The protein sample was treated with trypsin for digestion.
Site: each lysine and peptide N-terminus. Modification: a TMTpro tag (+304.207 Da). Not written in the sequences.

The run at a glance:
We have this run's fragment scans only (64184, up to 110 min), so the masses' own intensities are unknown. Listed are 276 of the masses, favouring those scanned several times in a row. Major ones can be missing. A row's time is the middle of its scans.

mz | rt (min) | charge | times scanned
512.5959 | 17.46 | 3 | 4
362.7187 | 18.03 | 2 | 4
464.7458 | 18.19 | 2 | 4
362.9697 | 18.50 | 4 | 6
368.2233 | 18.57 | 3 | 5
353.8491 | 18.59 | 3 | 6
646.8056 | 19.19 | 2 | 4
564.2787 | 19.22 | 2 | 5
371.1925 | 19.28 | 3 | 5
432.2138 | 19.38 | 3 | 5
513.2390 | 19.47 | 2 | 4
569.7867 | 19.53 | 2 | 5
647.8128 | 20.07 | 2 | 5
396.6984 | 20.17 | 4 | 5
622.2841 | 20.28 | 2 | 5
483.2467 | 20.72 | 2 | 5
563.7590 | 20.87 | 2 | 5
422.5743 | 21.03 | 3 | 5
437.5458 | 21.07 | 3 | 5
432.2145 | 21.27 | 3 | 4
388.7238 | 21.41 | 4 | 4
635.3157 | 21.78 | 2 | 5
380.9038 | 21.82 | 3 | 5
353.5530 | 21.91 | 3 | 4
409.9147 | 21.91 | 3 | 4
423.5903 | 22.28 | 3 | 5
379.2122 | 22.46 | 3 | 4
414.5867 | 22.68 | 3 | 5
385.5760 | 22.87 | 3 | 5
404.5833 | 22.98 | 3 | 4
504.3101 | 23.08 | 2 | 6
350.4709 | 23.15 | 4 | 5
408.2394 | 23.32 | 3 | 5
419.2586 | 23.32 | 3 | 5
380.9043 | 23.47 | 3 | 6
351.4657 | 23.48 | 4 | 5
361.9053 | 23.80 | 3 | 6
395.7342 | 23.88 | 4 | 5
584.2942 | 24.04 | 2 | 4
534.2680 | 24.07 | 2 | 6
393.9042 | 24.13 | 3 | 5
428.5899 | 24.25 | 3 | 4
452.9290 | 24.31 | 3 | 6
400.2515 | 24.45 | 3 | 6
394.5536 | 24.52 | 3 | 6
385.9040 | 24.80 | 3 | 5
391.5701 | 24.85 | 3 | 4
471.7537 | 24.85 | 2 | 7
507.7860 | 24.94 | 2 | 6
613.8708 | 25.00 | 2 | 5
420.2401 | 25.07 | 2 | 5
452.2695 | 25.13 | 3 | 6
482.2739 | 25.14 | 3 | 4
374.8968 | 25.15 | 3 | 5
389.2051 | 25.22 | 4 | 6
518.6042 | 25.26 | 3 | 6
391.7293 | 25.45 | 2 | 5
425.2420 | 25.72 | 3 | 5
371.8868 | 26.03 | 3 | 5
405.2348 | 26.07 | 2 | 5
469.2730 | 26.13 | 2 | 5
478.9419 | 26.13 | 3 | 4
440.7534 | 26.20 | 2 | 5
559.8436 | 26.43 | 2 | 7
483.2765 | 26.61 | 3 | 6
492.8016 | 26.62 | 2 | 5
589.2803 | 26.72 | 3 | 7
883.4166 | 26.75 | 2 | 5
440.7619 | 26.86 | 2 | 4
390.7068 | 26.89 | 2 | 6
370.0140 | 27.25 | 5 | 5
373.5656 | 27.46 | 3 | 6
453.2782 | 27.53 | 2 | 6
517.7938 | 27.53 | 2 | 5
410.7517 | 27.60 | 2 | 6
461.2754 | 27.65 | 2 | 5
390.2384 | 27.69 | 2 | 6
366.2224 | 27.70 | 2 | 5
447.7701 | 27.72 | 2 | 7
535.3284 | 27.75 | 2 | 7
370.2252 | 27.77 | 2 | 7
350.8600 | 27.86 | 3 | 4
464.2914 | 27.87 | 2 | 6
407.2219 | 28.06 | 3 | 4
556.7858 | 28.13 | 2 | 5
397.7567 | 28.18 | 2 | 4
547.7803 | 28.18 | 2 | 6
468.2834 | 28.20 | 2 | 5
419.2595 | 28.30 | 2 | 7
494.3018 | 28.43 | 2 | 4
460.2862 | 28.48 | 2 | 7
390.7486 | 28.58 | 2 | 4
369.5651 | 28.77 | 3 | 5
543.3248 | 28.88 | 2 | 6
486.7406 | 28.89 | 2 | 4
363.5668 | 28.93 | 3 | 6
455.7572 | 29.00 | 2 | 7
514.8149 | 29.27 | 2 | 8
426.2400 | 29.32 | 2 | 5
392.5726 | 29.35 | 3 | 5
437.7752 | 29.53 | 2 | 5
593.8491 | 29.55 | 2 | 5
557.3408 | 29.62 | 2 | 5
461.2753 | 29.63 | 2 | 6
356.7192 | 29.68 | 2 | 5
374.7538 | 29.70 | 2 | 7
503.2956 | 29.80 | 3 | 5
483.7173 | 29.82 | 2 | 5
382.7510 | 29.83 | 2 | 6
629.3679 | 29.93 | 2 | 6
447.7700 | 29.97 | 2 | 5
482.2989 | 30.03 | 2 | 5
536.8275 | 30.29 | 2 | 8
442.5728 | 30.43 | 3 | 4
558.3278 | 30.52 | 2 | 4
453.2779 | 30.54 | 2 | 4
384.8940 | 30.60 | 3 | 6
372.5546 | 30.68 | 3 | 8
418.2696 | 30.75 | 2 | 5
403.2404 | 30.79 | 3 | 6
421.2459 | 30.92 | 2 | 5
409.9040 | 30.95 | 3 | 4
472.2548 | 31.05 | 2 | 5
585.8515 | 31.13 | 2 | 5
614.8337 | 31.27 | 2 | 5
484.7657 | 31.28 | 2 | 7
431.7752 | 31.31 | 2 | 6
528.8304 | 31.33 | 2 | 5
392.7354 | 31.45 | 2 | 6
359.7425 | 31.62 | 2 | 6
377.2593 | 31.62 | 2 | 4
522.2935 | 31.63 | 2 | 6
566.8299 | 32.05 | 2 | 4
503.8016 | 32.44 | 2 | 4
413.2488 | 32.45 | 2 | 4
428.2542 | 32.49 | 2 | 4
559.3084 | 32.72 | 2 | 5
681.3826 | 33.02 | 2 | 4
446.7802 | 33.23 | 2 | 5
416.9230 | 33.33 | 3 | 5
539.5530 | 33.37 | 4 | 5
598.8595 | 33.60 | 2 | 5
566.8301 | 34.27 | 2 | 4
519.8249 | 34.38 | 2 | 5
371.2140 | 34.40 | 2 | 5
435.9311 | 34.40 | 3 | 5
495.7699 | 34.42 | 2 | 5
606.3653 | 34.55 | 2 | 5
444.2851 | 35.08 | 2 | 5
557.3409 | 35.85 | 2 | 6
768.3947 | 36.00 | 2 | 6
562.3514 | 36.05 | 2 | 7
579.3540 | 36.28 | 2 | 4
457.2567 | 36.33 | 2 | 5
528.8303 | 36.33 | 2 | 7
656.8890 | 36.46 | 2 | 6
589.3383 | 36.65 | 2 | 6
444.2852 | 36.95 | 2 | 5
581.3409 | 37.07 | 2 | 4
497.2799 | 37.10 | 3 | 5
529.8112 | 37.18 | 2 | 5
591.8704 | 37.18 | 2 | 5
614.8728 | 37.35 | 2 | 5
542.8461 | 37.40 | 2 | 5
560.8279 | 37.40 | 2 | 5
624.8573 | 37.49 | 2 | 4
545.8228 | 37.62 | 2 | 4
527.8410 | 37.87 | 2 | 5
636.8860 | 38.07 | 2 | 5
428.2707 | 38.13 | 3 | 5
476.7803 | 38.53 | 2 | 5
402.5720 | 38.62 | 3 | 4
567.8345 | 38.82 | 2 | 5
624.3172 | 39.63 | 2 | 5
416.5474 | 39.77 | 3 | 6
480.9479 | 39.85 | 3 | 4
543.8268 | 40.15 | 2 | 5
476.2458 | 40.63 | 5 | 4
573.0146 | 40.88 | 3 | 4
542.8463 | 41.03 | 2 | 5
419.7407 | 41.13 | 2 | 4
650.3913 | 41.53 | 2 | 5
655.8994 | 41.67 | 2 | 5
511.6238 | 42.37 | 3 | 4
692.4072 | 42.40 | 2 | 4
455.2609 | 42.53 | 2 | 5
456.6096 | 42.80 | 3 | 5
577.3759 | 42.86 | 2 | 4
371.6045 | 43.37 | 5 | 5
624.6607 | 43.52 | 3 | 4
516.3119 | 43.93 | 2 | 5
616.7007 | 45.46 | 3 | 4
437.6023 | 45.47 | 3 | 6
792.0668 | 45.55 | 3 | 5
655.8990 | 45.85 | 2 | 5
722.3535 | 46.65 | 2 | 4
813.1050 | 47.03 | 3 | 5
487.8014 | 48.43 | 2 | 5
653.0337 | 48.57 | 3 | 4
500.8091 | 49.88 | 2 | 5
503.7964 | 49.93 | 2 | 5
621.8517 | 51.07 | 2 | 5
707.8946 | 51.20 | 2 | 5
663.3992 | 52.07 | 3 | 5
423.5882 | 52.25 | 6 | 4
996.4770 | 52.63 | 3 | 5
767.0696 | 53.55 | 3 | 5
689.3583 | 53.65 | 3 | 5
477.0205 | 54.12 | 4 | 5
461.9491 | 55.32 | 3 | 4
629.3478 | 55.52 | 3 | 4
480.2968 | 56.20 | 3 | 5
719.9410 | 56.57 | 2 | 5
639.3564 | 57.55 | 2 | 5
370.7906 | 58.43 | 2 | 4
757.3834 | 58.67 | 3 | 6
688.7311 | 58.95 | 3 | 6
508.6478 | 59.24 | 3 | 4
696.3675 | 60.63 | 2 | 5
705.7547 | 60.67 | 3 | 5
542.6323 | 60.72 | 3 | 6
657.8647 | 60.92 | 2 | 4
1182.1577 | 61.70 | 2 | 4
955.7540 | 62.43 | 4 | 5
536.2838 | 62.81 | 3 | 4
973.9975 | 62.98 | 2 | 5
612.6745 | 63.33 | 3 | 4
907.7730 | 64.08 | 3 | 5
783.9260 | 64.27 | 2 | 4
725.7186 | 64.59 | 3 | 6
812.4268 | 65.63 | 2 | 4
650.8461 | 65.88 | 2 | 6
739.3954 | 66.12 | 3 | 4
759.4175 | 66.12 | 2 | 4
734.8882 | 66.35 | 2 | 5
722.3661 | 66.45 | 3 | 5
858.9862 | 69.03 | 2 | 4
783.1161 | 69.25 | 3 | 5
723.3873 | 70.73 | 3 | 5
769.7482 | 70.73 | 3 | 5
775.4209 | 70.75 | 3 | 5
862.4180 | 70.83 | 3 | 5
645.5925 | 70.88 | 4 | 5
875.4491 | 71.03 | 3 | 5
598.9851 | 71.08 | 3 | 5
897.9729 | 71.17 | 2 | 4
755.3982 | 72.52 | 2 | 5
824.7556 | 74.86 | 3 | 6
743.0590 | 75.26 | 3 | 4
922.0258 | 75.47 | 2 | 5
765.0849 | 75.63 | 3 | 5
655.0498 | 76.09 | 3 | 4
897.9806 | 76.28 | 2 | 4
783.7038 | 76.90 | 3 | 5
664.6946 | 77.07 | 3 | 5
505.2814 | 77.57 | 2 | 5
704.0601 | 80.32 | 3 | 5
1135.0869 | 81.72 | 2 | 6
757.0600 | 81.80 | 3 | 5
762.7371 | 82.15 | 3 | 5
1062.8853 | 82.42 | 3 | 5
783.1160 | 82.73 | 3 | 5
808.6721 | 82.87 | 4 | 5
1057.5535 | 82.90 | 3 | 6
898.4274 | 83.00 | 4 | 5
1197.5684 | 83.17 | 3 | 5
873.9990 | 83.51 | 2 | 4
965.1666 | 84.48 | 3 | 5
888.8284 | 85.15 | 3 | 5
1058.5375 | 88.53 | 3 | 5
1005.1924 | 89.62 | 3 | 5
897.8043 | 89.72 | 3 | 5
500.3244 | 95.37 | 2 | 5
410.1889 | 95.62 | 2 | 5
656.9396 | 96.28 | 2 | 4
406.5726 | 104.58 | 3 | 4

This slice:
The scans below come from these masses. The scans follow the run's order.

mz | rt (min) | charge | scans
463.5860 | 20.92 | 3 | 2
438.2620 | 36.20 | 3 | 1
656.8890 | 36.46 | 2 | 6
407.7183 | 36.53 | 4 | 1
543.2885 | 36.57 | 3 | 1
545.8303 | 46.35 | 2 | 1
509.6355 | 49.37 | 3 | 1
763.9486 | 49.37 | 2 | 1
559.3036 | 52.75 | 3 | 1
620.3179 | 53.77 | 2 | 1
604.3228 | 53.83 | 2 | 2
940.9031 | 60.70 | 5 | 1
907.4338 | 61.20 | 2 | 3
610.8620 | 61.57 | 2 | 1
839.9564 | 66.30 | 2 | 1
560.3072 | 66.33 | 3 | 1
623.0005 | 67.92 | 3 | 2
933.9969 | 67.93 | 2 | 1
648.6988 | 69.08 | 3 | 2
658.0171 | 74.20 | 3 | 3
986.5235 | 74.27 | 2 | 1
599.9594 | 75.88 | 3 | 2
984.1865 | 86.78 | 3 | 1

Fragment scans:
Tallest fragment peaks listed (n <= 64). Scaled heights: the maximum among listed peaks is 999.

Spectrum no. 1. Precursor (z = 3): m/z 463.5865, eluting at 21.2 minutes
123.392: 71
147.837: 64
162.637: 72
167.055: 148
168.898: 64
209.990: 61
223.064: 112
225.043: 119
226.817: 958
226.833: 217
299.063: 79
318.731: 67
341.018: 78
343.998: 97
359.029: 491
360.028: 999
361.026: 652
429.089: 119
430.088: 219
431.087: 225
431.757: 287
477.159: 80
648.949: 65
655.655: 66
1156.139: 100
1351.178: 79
First choice: no peptide assigned

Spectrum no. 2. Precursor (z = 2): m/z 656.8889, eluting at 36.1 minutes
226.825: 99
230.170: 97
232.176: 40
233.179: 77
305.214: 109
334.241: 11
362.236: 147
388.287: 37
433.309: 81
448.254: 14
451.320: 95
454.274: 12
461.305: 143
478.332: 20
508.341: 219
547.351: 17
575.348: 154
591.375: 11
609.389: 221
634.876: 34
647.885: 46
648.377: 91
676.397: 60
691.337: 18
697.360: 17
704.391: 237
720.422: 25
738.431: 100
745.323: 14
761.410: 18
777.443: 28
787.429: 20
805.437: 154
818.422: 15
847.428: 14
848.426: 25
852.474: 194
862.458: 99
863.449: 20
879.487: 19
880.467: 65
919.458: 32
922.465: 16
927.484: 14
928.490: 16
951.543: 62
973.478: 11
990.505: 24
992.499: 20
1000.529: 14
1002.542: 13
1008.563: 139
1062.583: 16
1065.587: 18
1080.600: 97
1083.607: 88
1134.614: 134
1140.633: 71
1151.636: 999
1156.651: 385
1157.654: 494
First choice: GVNETGK (99%)
Assignments:
* 451.320 = y1
* 508.341 = y2
* 609.389 = y3
* 738.431 = y4
* 852.474 = y5
* 951.543 = y6
* 362.236 = b1
* 461.305 = b2
* 575.348 = b3
* 704.391 = b4
* 805.437 = b5
* 862.458 = b6
* 591.375 = y3-18
* 720.422 = y4-18
* 787.429 = b5-18
* 334.241 = a1
* 433.309 = a2
* 547.351 = a3
* 676.397 = a4
* 777.443 = a5
* 647.885 = precursor-18^2
* 648.377 = precursor-17^2
* 305.214 = cleaved tag

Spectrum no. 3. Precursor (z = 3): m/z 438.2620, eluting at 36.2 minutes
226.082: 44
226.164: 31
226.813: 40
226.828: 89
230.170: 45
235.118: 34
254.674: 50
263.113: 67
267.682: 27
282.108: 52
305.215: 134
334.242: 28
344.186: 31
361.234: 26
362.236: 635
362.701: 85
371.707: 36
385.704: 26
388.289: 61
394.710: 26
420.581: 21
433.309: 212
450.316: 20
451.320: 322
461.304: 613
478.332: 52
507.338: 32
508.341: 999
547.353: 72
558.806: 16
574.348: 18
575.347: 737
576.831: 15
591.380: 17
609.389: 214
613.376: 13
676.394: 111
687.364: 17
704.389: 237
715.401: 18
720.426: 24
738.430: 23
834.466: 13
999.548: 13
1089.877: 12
Same neutral mass as scan 2, at another charge and at about the same time. Shared peaks include scan 2's b1, b2, b3, b4, y1, y2, y3 and y4.
First choice: GVNETGK (98%)
Assignments:
* 451.320 = y1
* 226.164 = y1^2
* 508.341 = y2
* 254.674 = y2^2
* 609.389 = y3
* 738.430 = y4
* 362.236 = b1
* 461.304 = b2
* 575.347 = b3
* 704.389 = b4
* 591.380 = y3-18
* 720.426 = y4-18
* 834.466 = y5-18
* 687.364 = b4-17
* 334.242 = a1
* 433.309 = a2
* 547.353 = a3
* 676.394 = a4
* 305.215 = cleaved tag

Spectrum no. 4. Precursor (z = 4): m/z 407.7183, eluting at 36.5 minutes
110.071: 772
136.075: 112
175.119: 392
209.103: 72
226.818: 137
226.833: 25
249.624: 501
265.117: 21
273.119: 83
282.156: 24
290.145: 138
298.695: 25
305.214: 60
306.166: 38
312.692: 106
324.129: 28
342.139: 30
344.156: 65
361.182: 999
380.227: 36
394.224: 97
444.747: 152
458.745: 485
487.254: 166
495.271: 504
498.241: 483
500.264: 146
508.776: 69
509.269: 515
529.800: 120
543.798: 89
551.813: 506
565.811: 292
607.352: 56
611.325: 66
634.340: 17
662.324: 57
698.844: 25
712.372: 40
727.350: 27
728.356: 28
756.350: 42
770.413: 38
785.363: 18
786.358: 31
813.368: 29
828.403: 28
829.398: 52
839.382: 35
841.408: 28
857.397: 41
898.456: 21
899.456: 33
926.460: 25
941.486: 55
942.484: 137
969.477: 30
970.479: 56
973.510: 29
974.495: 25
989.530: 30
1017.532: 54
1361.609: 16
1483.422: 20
First choice: YRYETLHADR (99%)
Assignments:
* 175.119 = y1
* 290.145 = y2
* 361.182 = y3
* 498.241 = y4
* 249.624 = y4^2
* 611.325 = y5
* 306.166 = y5^2
* 712.372 = y6
* 841.408 = y7
* 312.692 = b2^2
* 394.224 = b3^2
* 458.745 = b4^2
* 1017.532 = b5
* 509.269 = b5^2
* 565.811 = b6^2
* 634.340 = b7^2
* 273.119 = y2-17
* 344.156 = y3-17
* 607.352 = b2-17
* 770.413 = b3-17
* 899.456 = b4-17
* 500.264 = b5-18^2
* 989.530 = a5
* 209.103 = internal HA
* 324.129 = internal HAD
* 110.071 = immonium H
* 136.075 = immonium Y
* 305.214 = cleaved tag

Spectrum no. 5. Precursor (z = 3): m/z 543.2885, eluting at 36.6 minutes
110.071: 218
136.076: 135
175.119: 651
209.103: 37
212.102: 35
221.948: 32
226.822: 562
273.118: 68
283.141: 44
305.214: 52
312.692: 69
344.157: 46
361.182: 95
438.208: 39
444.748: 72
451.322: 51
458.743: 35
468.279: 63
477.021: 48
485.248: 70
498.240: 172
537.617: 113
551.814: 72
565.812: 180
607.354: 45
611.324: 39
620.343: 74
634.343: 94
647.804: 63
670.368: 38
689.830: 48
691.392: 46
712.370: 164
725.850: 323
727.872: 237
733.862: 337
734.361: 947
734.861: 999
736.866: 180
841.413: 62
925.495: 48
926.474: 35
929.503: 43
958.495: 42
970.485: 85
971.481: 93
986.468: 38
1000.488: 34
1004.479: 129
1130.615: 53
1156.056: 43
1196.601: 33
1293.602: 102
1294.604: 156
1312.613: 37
Same neutral mass as scan 4, at another charge and at about the same time. Recurring here: that scan's b6^2, b7^2, y1, y3, y4, y5, y6 and y7.
First choice: YRYETLHADR (99%)
Assignments:
* 175.119 = y1
* 361.182 = y3
* 498.240 = y4
* 611.324 = y5
* 712.370 = y6
* 841.413 = y7
* 1004.479 = y8
* 468.279 = b1
* 312.692 = b2^2
* 458.743 = b4^2
* 1130.615 = b6
* 565.812 = b6^2
* 634.343 = b7^2
* 273.118 = y2-17
* 344.157 = y3-17
* 986.468 = y8-18
* 607.354 = b2-17
* 537.617 = precursor-17^3
* 110.071 = immonium H
* 136.076 = immonium Y
* 305.214 = cleaved tag

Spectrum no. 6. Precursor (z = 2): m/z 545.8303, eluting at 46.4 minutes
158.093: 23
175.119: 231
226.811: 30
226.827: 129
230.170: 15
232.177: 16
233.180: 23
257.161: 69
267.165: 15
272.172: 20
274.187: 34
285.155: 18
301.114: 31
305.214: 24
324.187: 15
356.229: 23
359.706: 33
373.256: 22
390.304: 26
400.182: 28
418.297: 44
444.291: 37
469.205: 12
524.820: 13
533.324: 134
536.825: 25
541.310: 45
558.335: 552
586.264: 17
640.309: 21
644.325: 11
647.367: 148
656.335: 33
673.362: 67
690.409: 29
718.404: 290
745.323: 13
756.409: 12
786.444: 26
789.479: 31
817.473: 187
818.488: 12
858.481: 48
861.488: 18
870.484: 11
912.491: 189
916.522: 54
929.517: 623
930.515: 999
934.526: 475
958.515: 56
First choice: IDNAVVR (99%)
Assignments:
* 175.119 = y1
* 274.187 = y2
* 373.256 = y3
* 444.291 = y4
* 558.335 = y5
* 673.362 = y6
* 418.297 = b1
* 533.324 = b2
* 647.367 = b3
* 718.404 = b4
* 817.473 = b5
* 158.093 = y1-17
* 257.161 = y2-17
* 356.229 = y3-17
* 541.310 = y5-17
* 656.335 = y6-17
* 390.304 = a1
* 690.409 = a4
* 789.479 = a5
* 536.825 = precursor-18^2
* 285.155 = internal NAV
* 301.114 = internal DNA
* 400.182 = internal DNAV
* 305.214 = cleaved tag

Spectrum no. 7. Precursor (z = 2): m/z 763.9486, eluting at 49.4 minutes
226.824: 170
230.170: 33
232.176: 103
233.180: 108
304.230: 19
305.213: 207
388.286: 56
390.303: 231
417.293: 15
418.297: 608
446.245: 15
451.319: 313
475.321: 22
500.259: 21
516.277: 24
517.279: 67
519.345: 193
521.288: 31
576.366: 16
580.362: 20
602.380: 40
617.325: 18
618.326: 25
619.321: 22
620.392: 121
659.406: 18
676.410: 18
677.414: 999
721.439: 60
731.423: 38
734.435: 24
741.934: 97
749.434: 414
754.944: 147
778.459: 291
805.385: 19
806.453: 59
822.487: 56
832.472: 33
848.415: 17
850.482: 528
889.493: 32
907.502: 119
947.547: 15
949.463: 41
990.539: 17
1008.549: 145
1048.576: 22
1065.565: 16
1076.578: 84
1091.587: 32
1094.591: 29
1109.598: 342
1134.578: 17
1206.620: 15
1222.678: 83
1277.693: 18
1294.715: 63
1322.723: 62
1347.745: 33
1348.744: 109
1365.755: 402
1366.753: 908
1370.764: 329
First choice: ITTETPEK (99%)
Assignments:
* 451.319 = y1
* 580.362 = y2
* 677.414 = y3
* 778.459 = y4
* 907.502 = y5
* 1008.549 = y6
* 1109.598 = y7
* 418.297 = b1
* 519.345 = b2
* 620.392 = b3
* 749.434 = b4
* 850.482 = b5
* 1076.578 = b7
* 659.406 = y3-18
* 889.493 = y5-18
* 990.539 = y6-18
* 1091.587 = y7-18
* 602.380 = b3-18
* 731.423 = b4-18
* 832.472 = b5-18
* 390.303 = a1
* 721.439 = a4
* 822.487 = a5
* 1048.576 = a7
* 754.944 = precursor-18^2
* 305.213 = cleaved tag

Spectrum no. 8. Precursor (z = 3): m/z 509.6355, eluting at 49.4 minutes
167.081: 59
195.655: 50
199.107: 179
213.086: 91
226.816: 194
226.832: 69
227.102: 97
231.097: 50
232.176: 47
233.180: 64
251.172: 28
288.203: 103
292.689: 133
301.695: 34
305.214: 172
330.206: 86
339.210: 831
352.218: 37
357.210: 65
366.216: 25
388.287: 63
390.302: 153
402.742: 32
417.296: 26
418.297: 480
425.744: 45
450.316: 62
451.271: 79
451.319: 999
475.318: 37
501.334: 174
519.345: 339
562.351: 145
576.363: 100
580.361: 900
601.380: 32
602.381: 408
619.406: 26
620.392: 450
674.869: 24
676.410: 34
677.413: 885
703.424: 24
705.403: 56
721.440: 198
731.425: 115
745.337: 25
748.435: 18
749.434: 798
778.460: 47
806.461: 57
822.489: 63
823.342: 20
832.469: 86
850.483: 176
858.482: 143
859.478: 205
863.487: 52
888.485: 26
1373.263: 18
The same neutral mass as scan 7, at another charge and at about the same time. Shared peaks include scan 7's b2, b3, b4, b5, y1, y2, y3 and y4.
First choice: ITTETPEK (99%)
Assignments:
* 451.319 = y1
* 580.361 = y2
* 677.413 = y3
* 339.210 = y3^2
* 778.460 = y4
* 418.297 = b1
* 519.345 = b2
* 620.392 = b3
* 749.434 = b4
* 850.483 = b5
* 562.351 = y2-18
* 330.206 = y3-18^2
* 501.334 = b2-18
* 602.381 = b3-18
* 731.425 = b4-18
* 832.469 = b5-18
* 390.302 = a1
* 721.440 = a4
* 822.489 = a5
* 199.107 = internal TP
* 213.086 = internal TE-18
* 227.102 = internal PE
* 231.097 = internal TE
* 305.214 = cleaved tag

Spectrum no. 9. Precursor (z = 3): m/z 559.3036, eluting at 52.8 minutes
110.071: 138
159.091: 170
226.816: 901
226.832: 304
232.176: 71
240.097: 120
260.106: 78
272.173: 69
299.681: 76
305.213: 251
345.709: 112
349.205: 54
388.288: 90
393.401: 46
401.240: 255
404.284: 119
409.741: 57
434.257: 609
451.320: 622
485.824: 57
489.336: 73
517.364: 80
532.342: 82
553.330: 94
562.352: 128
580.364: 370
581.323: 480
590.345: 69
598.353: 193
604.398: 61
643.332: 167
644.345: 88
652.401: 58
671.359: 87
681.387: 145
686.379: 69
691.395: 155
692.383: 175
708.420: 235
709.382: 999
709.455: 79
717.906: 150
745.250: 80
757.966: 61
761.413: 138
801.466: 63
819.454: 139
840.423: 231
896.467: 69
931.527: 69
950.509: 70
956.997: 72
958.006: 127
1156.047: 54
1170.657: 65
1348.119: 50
First choice: EFQMQQEK (99%)
Assignments:
* 451.320 = y1
* 580.364 = y2
* 708.420 = y3
* 434.257 = b1
* 581.323 = b2
* 709.382 = b3
* 840.423 = b4
* 562.352 = y2-18
* 691.395 = y3-17
* 345.709 = y3-18^2
* 819.454 = y4-17
* 409.741 = y4-18^2
* 553.330 = a2
* 681.387 = a3
* 260.106 = internal QM
* 305.213 = cleaved tag

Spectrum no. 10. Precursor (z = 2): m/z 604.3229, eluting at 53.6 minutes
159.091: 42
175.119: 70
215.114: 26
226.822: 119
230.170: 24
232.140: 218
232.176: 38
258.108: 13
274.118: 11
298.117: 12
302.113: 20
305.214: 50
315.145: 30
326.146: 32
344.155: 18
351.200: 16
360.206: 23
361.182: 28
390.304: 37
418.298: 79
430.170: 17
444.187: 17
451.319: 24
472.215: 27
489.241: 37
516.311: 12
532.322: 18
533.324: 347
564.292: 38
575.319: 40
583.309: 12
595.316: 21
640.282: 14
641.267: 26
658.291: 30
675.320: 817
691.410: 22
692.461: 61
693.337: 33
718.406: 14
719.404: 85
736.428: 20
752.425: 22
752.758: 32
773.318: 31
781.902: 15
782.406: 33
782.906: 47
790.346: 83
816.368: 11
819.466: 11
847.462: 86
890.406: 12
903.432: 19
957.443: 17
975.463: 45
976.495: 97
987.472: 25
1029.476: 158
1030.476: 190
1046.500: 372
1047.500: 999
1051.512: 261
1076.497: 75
First choice: IDWQEGR (99%)
Assignments:
* 175.119 = y1
* 232.140 = y2
* 361.182 = y3
* 489.241 = y4
* 675.320 = y5
* 790.346 = y6
* 418.298 = b1
* 533.324 = b2
* 719.404 = b3
* 847.462 = b4
* 976.495 = b5
* 215.114 = y2-17
* 344.155 = y3-17
* 472.215 = y4-17
* 658.291 = y5-17
* 773.318 = y6-17
* 390.304 = a1
* 691.410 = a3
* 819.466 = a4
* 595.316 = precursor-18^2
* 258.108 = internal QE
* 274.118 = internal DW-28
* 302.113 = internal DW
* 315.145 = internal WQ
* 430.170 = internal DWQ
* 444.187 = internal WQE
* 159.091 = immonium W
* 305.214 = cleaved tag

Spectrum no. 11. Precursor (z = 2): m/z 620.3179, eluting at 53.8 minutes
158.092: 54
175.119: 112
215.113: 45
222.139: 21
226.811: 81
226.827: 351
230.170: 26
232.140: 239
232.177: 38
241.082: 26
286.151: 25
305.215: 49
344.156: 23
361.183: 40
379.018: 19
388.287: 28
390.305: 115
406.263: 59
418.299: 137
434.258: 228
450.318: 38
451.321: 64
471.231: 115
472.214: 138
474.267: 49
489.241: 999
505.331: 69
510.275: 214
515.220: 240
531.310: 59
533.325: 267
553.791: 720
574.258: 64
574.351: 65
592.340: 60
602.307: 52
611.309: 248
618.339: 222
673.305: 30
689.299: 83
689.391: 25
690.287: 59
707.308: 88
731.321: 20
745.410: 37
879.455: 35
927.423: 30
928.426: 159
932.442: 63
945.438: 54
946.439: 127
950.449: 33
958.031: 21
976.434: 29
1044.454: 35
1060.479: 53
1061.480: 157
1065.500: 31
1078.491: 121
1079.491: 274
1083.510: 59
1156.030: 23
Against scan 10, the neutral mass is about 31.99 Da heavier. Shared peaks include scan 10's b1, b2, y1, y2, y3 and y4. Shifted by that mass: scan 10's b4 to 879.455, y5 to 707.308.
First choice: IDW[Dioxidation]QEGR (90%)
Assignments:
* 175.119 = y1
* 232.140 = y2
* 361.183 = y3
* 489.241 = y4
* 707.308 = y5
* 418.299 = b1
* 533.325 = b2
* 879.455 = b4
* 158.092 = y1-17
* 215.113 = y2-17
* 344.156 = y3-17
* 471.231 = y4-18
* 472.214 = y4-17
* 689.299 = y5-18
* 690.287 = y5-17
* 390.305 = a1
* 505.331 = a2
* 611.309 = precursor-18^2
* 305.215 = cleaved tag

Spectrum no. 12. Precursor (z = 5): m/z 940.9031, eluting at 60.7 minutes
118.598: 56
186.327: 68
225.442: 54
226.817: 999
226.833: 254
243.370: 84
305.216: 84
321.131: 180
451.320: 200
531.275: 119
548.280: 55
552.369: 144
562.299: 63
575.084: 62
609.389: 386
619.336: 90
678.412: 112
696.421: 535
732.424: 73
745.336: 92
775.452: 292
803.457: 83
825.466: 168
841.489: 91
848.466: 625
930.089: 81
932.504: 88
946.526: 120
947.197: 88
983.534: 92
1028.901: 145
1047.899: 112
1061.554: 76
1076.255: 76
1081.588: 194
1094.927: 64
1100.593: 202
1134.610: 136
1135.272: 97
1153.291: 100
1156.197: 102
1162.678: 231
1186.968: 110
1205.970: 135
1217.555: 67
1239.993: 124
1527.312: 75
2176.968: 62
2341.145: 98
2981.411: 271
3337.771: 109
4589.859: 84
First choice: QADLAEEMAKPVKPTSTESGTGTGTGTGTGTESGTK with an M+1 precursor (99%)
Assignments:
* 451.320 = y1
* 552.369 = y2
* 609.389 = y3
* 696.421 = y4
* 825.466 = y5
* 983.534 = y7
* 619.336 = b3
* 732.424 = b4
* 803.457 = b5
* 932.504 = b6
* 1061.554 = b7
* 848.466 = b10^2
* 946.526 = b12^2
* 1162.678 = b13^2
* 775.452 = b13^3
* 841.489 = b15^3
* 947.197 = b18^3
* 1028.901 = b21^3
* 1047.899 = b22^3
* 1081.588 = b23^3
* 1100.593 = b24^3
* 1153.291 = b26^3
* 1186.968 = b27^3
* 1205.970 = b28^3
* 678.412 = y4-18
* 562.299 = y9-18^2
* 305.216 = cleaved tag

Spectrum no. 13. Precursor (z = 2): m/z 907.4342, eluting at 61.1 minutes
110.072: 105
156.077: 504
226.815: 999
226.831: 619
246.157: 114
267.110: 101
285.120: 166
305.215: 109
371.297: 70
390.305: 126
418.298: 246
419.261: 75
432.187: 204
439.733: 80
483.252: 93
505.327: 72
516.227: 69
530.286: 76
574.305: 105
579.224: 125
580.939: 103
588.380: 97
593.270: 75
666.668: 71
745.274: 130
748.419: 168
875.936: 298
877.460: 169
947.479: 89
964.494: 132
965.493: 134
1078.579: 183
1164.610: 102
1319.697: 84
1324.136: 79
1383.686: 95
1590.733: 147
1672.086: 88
First choice: ISNEESISAM[Oxidation]FEH (99%)
Assignments:
* 156.077 = y1
* 285.120 = y2
* 432.187 = y3
* 579.224 = y4
* 418.298 = b1
* 505.327 = b2
* 748.419 = b4
* 877.460 = b5
* 964.494 = b6
* 1164.610 = b8
* 267.110 = y2-18
* 390.305 = a1
* 110.072 = immonium H
* 305.215 = cleaved tag
* 965.493 = b6 M+1

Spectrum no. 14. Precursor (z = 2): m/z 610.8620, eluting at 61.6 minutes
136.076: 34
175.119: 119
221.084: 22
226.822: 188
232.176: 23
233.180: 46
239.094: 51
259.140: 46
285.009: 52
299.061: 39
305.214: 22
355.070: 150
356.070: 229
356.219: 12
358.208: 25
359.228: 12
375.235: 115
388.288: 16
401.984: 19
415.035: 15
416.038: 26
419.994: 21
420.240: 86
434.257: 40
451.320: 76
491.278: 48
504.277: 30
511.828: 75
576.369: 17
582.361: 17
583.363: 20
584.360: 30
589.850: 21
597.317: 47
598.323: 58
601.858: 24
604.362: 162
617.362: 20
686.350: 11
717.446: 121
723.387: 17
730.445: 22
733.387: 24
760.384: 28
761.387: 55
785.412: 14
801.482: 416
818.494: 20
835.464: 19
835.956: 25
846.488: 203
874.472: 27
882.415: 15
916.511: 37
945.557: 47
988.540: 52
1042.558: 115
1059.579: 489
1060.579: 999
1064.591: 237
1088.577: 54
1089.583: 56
First choice: DALLEVTR (99%)
Assignments:
* 175.119 = y1
* 375.235 = y3
* 504.277 = y4
* 617.362 = y5
* 730.445 = y6
* 801.482 = y7
* 420.240 = b1
* 491.278 = b2
* 604.362 = b3
* 717.446 = b4
* 846.488 = b5
* 945.557 = b6
* 259.140 = y2-17
* 358.208 = y3-17
* 576.369 = a3
* 818.494 = a5
* 601.858 = precursor-18^2
* 356.219 = internal LLE
* 305.214 = cleaved tag

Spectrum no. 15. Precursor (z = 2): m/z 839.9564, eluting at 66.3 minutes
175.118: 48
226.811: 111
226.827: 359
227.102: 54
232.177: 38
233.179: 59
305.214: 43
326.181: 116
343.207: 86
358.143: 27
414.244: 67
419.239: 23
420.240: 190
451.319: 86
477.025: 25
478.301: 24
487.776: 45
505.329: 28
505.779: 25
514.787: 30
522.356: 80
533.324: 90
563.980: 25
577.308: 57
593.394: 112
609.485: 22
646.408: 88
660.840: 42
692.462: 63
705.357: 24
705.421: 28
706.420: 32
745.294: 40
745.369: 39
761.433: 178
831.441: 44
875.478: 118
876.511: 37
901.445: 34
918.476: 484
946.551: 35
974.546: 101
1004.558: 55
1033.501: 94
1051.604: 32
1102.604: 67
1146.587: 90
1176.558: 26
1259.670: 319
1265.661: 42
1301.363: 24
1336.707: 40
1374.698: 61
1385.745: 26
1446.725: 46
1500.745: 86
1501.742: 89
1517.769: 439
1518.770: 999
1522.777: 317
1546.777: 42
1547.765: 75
First choice: DLLDNVQYAPAR (99%)
Assignments:
* 175.118 = y1
* 343.207 = y3
* 414.244 = y4
* 577.308 = y5
* 918.476 = y8
* 1033.501 = y9
* 1146.587 = y10
* 1259.670 = y11
* 420.240 = b1
* 533.324 = b2
* 646.408 = b3
* 761.433 = b4
* 875.478 = b5
* 974.546 = b6
* 1102.604 = b7
* 1265.661 = b8
* 1336.707 = b9
* 326.181 = y3-17
* 901.445 = y8-17
* 505.329 = a2
* 946.551 = a6
* 831.441 = precursor-17^2
* 305.214 = cleaved tag

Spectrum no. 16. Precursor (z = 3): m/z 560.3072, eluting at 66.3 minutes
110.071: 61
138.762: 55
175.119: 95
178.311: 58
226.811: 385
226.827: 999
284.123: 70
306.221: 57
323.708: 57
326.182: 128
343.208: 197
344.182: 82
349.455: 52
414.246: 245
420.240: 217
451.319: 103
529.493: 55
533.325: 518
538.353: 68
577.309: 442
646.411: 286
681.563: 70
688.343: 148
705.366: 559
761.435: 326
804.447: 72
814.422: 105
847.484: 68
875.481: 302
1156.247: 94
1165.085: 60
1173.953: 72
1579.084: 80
Same neutral mass as scan 15, in a different charge state and at about the same time. Recurring here: scan 15's b2, b3, b4, b5, y1, y3, y4 and y5.
First choice: DLLDNVQYAPAR (99%)
Assignments:
* 175.119 = y1
* 343.208 = y3
* 414.246 = y4
* 577.309 = y5
* 705.366 = y6
* 420.240 = b1
* 533.325 = b2
* 646.411 = b3
* 761.435 = b4
* 875.481 = b5
* 326.182 = y3-17
* 688.343 = y6-17
* 847.484 = a5

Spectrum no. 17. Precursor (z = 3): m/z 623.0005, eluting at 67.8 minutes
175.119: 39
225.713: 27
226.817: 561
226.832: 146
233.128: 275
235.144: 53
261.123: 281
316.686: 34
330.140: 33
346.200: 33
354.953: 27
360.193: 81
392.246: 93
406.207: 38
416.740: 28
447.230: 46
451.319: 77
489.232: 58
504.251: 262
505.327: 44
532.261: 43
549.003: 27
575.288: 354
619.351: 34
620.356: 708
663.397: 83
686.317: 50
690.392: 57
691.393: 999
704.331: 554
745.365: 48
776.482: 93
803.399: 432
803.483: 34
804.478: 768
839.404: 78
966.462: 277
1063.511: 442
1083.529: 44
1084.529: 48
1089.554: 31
First choice: SIDALPYVEAGSNAR (99%)
Assignments:
* 175.119 = y1
* 447.230 = y4
* 504.251 = y5
* 575.288 = y6
* 704.331 = y7
* 803.399 = y8
* 966.462 = y9
* 1063.511 = y10
* 532.261 = y10^2
* 392.246 = b1
* 505.327 = b2
* 620.356 = b3
* 691.393 = b4
* 804.478 = b5
* 686.317 = y7-18
* 663.397 = a4
* 776.482 = a5
* 233.128 = internal PY-28
* 261.123 = internal PY
* 330.140 = internal AGSN
* 360.193 = internal PYV
* 489.232 = internal PYVE

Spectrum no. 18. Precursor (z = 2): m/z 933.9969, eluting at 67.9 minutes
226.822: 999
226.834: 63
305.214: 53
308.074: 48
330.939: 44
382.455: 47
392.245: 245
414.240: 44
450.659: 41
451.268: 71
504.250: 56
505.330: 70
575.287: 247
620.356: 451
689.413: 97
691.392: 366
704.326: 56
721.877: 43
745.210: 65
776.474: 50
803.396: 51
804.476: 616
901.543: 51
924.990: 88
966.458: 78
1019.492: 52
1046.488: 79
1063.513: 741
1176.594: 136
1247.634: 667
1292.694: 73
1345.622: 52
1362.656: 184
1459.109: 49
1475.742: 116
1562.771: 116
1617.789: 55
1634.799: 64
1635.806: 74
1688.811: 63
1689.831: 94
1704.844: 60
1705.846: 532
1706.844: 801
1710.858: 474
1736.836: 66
Same neutral mass as scan 17, at another charge and at about the same time. Shared peaks include scan 17's b4, b5, y5, y6, y7, y8, y9 and y10.
First choice: SIDALPYVEAGSNAR (99%)
Assignments:
* 504.250 = y5
* 575.287 = y6
* 704.326 = y7
* 803.396 = y8
* 966.458 = y9
* 1063.513 = y10
* 1176.594 = y11
* 1247.634 = y12
* 1362.656 = y13
* 1475.742 = y14
* 392.245 = b1
* 505.330 = b2
* 620.356 = b3
* 691.392 = b4
* 804.476 = b5
* 1292.694 = b9
* 1046.488 = y10-17
* 1345.622 = y13-17
* 924.990 = precursor-18^2
* 305.214 = cleaved tag

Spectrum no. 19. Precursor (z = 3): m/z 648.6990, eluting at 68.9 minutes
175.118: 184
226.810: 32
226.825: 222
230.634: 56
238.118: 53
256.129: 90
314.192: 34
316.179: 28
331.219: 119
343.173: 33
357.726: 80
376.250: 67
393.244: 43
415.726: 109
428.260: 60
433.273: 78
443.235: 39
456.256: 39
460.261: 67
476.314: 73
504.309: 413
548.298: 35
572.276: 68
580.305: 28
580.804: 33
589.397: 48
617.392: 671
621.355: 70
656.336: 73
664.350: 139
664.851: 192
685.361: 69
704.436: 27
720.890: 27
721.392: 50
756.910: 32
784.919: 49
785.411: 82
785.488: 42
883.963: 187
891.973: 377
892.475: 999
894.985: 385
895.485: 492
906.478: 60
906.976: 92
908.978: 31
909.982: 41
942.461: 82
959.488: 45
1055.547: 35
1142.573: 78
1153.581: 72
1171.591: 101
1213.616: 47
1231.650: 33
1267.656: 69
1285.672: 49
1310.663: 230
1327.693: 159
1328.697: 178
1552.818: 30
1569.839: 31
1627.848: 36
First choice: AGALPASLEQLEERR (99%)
Assignments:
* 175.118 = y1
* 331.219 = y2
* 460.261 = y3
* 230.634 = y3^2
* 415.726 = y6^2
* 959.488 = y7
* 580.305 = y9^2
* 1327.693 = y11
* 664.350 = y11^2
* 720.890 = y12^2
* 784.919 = y14^2
* 376.250 = b1
* 433.273 = b2
* 504.309 = b3
* 617.392 = b4
* 785.488 = b6
* 314.192 = y2-17
* 443.235 = y3-17
* 572.276 = y4-17
* 685.361 = y5-17
* 942.461 = y7-17
* 1055.547 = y8-17
* 1142.573 = y9-17
* 1213.616 = y10-17
* 1310.663 = y11-17
* 476.314 = a3
* 589.397 = a4
* 238.118 = internal PAS-18
* 256.129 = internal PAS
* 580.804 = y9^2 M+1
* 664.851 = y11^2 M+1
* 1328.697 = y11 M+1

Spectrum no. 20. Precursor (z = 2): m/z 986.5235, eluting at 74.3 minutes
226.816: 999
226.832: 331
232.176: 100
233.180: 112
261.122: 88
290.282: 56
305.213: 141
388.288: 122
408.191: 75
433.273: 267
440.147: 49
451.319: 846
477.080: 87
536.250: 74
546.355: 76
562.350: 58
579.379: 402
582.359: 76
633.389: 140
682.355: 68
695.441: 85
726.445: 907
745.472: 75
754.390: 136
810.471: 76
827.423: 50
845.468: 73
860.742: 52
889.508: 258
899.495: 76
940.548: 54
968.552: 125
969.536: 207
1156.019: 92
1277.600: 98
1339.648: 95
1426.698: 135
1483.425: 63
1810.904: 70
First choice: QISPDMADDLMK (99%)
Assignments:
* 451.319 = y1
* 582.359 = y2
* 695.441 = y3
* 810.471 = y4
* 1339.648 = y9
* 1426.698 = y10
* 433.273 = b1
* 546.355 = b2
* 633.389 = b3
* 845.468 = b5
* 1277.600 = b9
* 305.213 = cleaved tag

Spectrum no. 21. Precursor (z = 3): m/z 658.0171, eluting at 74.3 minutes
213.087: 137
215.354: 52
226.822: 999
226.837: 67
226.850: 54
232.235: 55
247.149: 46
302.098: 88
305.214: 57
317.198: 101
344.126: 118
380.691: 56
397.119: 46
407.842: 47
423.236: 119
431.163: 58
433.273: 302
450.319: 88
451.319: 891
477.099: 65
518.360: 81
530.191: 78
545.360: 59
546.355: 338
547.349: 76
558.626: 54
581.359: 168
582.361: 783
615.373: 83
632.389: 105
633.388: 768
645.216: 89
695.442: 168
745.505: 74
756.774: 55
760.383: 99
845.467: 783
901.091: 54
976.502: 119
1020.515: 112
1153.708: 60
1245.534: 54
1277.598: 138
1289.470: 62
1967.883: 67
Same neutral mass as scan 20, in a different charge state and at about the same time. The peaks in common include scan 20's b1, b2, b3, b5, b9, y1, y2 and y3.
First choice: QISPDMADDLMK (99%)
Assignments:
* 451.319 = y1
* 582.361 = y2
* 695.442 = y3
* 433.273 = b1
* 546.355 = b2
* 633.388 = b3
* 845.467 = b5
* 976.502 = b6
* 1277.598 = b9
* 615.373 = b3-18
* 518.360 = a2
* 213.087 = internal PD
* 302.098 = internal ADD
* 344.126 = internal PDM
* 530.191 = internal PDMAD
* 645.216 = internal PDMADD
* 305.214 = cleaved tag

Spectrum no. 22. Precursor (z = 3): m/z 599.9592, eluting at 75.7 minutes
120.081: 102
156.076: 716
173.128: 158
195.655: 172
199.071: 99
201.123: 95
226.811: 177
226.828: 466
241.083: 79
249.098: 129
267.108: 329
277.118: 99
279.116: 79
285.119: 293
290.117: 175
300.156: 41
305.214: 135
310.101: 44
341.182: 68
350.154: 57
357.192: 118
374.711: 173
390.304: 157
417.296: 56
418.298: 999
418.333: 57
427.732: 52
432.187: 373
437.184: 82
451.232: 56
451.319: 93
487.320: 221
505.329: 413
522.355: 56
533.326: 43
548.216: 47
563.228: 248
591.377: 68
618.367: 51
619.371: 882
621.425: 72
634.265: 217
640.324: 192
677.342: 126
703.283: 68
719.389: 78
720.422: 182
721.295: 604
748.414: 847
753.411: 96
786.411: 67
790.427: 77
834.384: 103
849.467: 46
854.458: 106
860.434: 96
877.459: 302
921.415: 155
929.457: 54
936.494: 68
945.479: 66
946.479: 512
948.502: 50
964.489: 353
Compared with scan 13, this peptide measures about 16.00 Da lighter. Recurring here: that scan's b1, b2, b4, b5, b6, y1, y2 and y3. Shifted by that mass: scan 13's y4 to 563.228.
First choice: ISNEESISAMFEH (99%)
Assignments:
* 156.076 = y1
* 285.119 = y2
* 432.187 = y3
* 563.228 = y4
* 634.265 = y5
* 721.295 = y6
* 834.384 = y7
* 921.415 = y8
* 418.298 = b1
* 505.329 = b2
* 619.371 = b3
* 748.414 = b4
* 877.459 = b5
* 964.489 = b6
* 267.108 = y2-18
* 703.283 = y6-18
* 487.320 = b2-18
* 860.434 = b5-17
* 946.479 = b6-18
* 390.304 = a1
* 591.377 = a3
* 720.422 = a4
* 849.467 = a5
* 936.494 = a6
* 173.128 = internal SI-28
* 201.123 = internal SI
* 277.118 = internal FE
* 279.116 = internal MF
* 290.117 = internal SAM
* 350.154 = internal AMF
* 437.184 = internal SAMF
* 120.081 = immonium F
* 305.214 = cleaved tag

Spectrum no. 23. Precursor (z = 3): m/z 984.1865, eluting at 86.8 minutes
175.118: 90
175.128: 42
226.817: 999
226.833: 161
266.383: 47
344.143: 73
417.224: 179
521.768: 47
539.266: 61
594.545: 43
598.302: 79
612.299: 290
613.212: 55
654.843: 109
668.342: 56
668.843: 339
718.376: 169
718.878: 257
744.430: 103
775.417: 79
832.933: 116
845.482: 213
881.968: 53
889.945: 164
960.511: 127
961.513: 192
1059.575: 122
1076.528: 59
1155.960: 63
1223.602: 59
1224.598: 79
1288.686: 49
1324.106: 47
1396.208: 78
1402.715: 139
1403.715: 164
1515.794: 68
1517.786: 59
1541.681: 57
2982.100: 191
First choice: RAEGDGEGFIVIDDLVDTGGTAVAIR (90%)
Assignments:
* 175.118 = y1
* 744.430 = y8
* 845.482 = y9
* 960.511 = y10
* 1059.575 = y11
* 1402.715 = y14
* 1515.794 = y15
* 417.224 = b5^2
* 1076.528 = b8
* 1223.602 = b9
* 612.299 = b9^2
* 668.843 = b10^2
* 718.376 = b11^2
* 889.945 = b14^2
* 344.143 = internal IDD
* 718.878 = b11^2 M+1
* 1224.598 = b9 M+1
* 1403.715 = y14 M+1

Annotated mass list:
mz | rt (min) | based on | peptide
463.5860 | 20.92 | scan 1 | not assigned
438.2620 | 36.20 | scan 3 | GVNETGK
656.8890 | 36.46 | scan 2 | GVNETGK
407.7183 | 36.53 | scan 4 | YRYETLHADR
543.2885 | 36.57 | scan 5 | YRYETLHADR
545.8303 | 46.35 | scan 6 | IDNAVVR
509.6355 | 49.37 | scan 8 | ITTETPEK
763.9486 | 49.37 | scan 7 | ITTETPEK
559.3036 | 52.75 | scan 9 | EFQMQQEK
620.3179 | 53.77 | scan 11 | IDW[Dioxidation]QEGR
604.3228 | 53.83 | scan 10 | IDWQEGR
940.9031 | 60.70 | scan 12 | QADLAEEMAKPVKPTSTESGTGTGTGTGTGTESGTK with an M+1 precursor
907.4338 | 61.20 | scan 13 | ISNEESISAM[Oxidation]FEH
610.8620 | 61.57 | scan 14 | DALLEVTR
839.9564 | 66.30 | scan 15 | DLLDNVQYAPAR
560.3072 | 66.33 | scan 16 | DLLDNVQYAPAR
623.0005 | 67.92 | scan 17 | SIDALPYVEAGSNAR
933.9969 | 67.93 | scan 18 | SIDALPYVEAGSNAR
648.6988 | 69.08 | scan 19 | AGALPASLEQLEERR
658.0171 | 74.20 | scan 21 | QISPDMADDLMK
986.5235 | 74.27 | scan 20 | QISPDMADDLMK
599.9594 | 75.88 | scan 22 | ISNEESISAMFEH
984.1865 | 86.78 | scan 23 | RAEGDGEGFIVIDDLVDTGGTAVAIR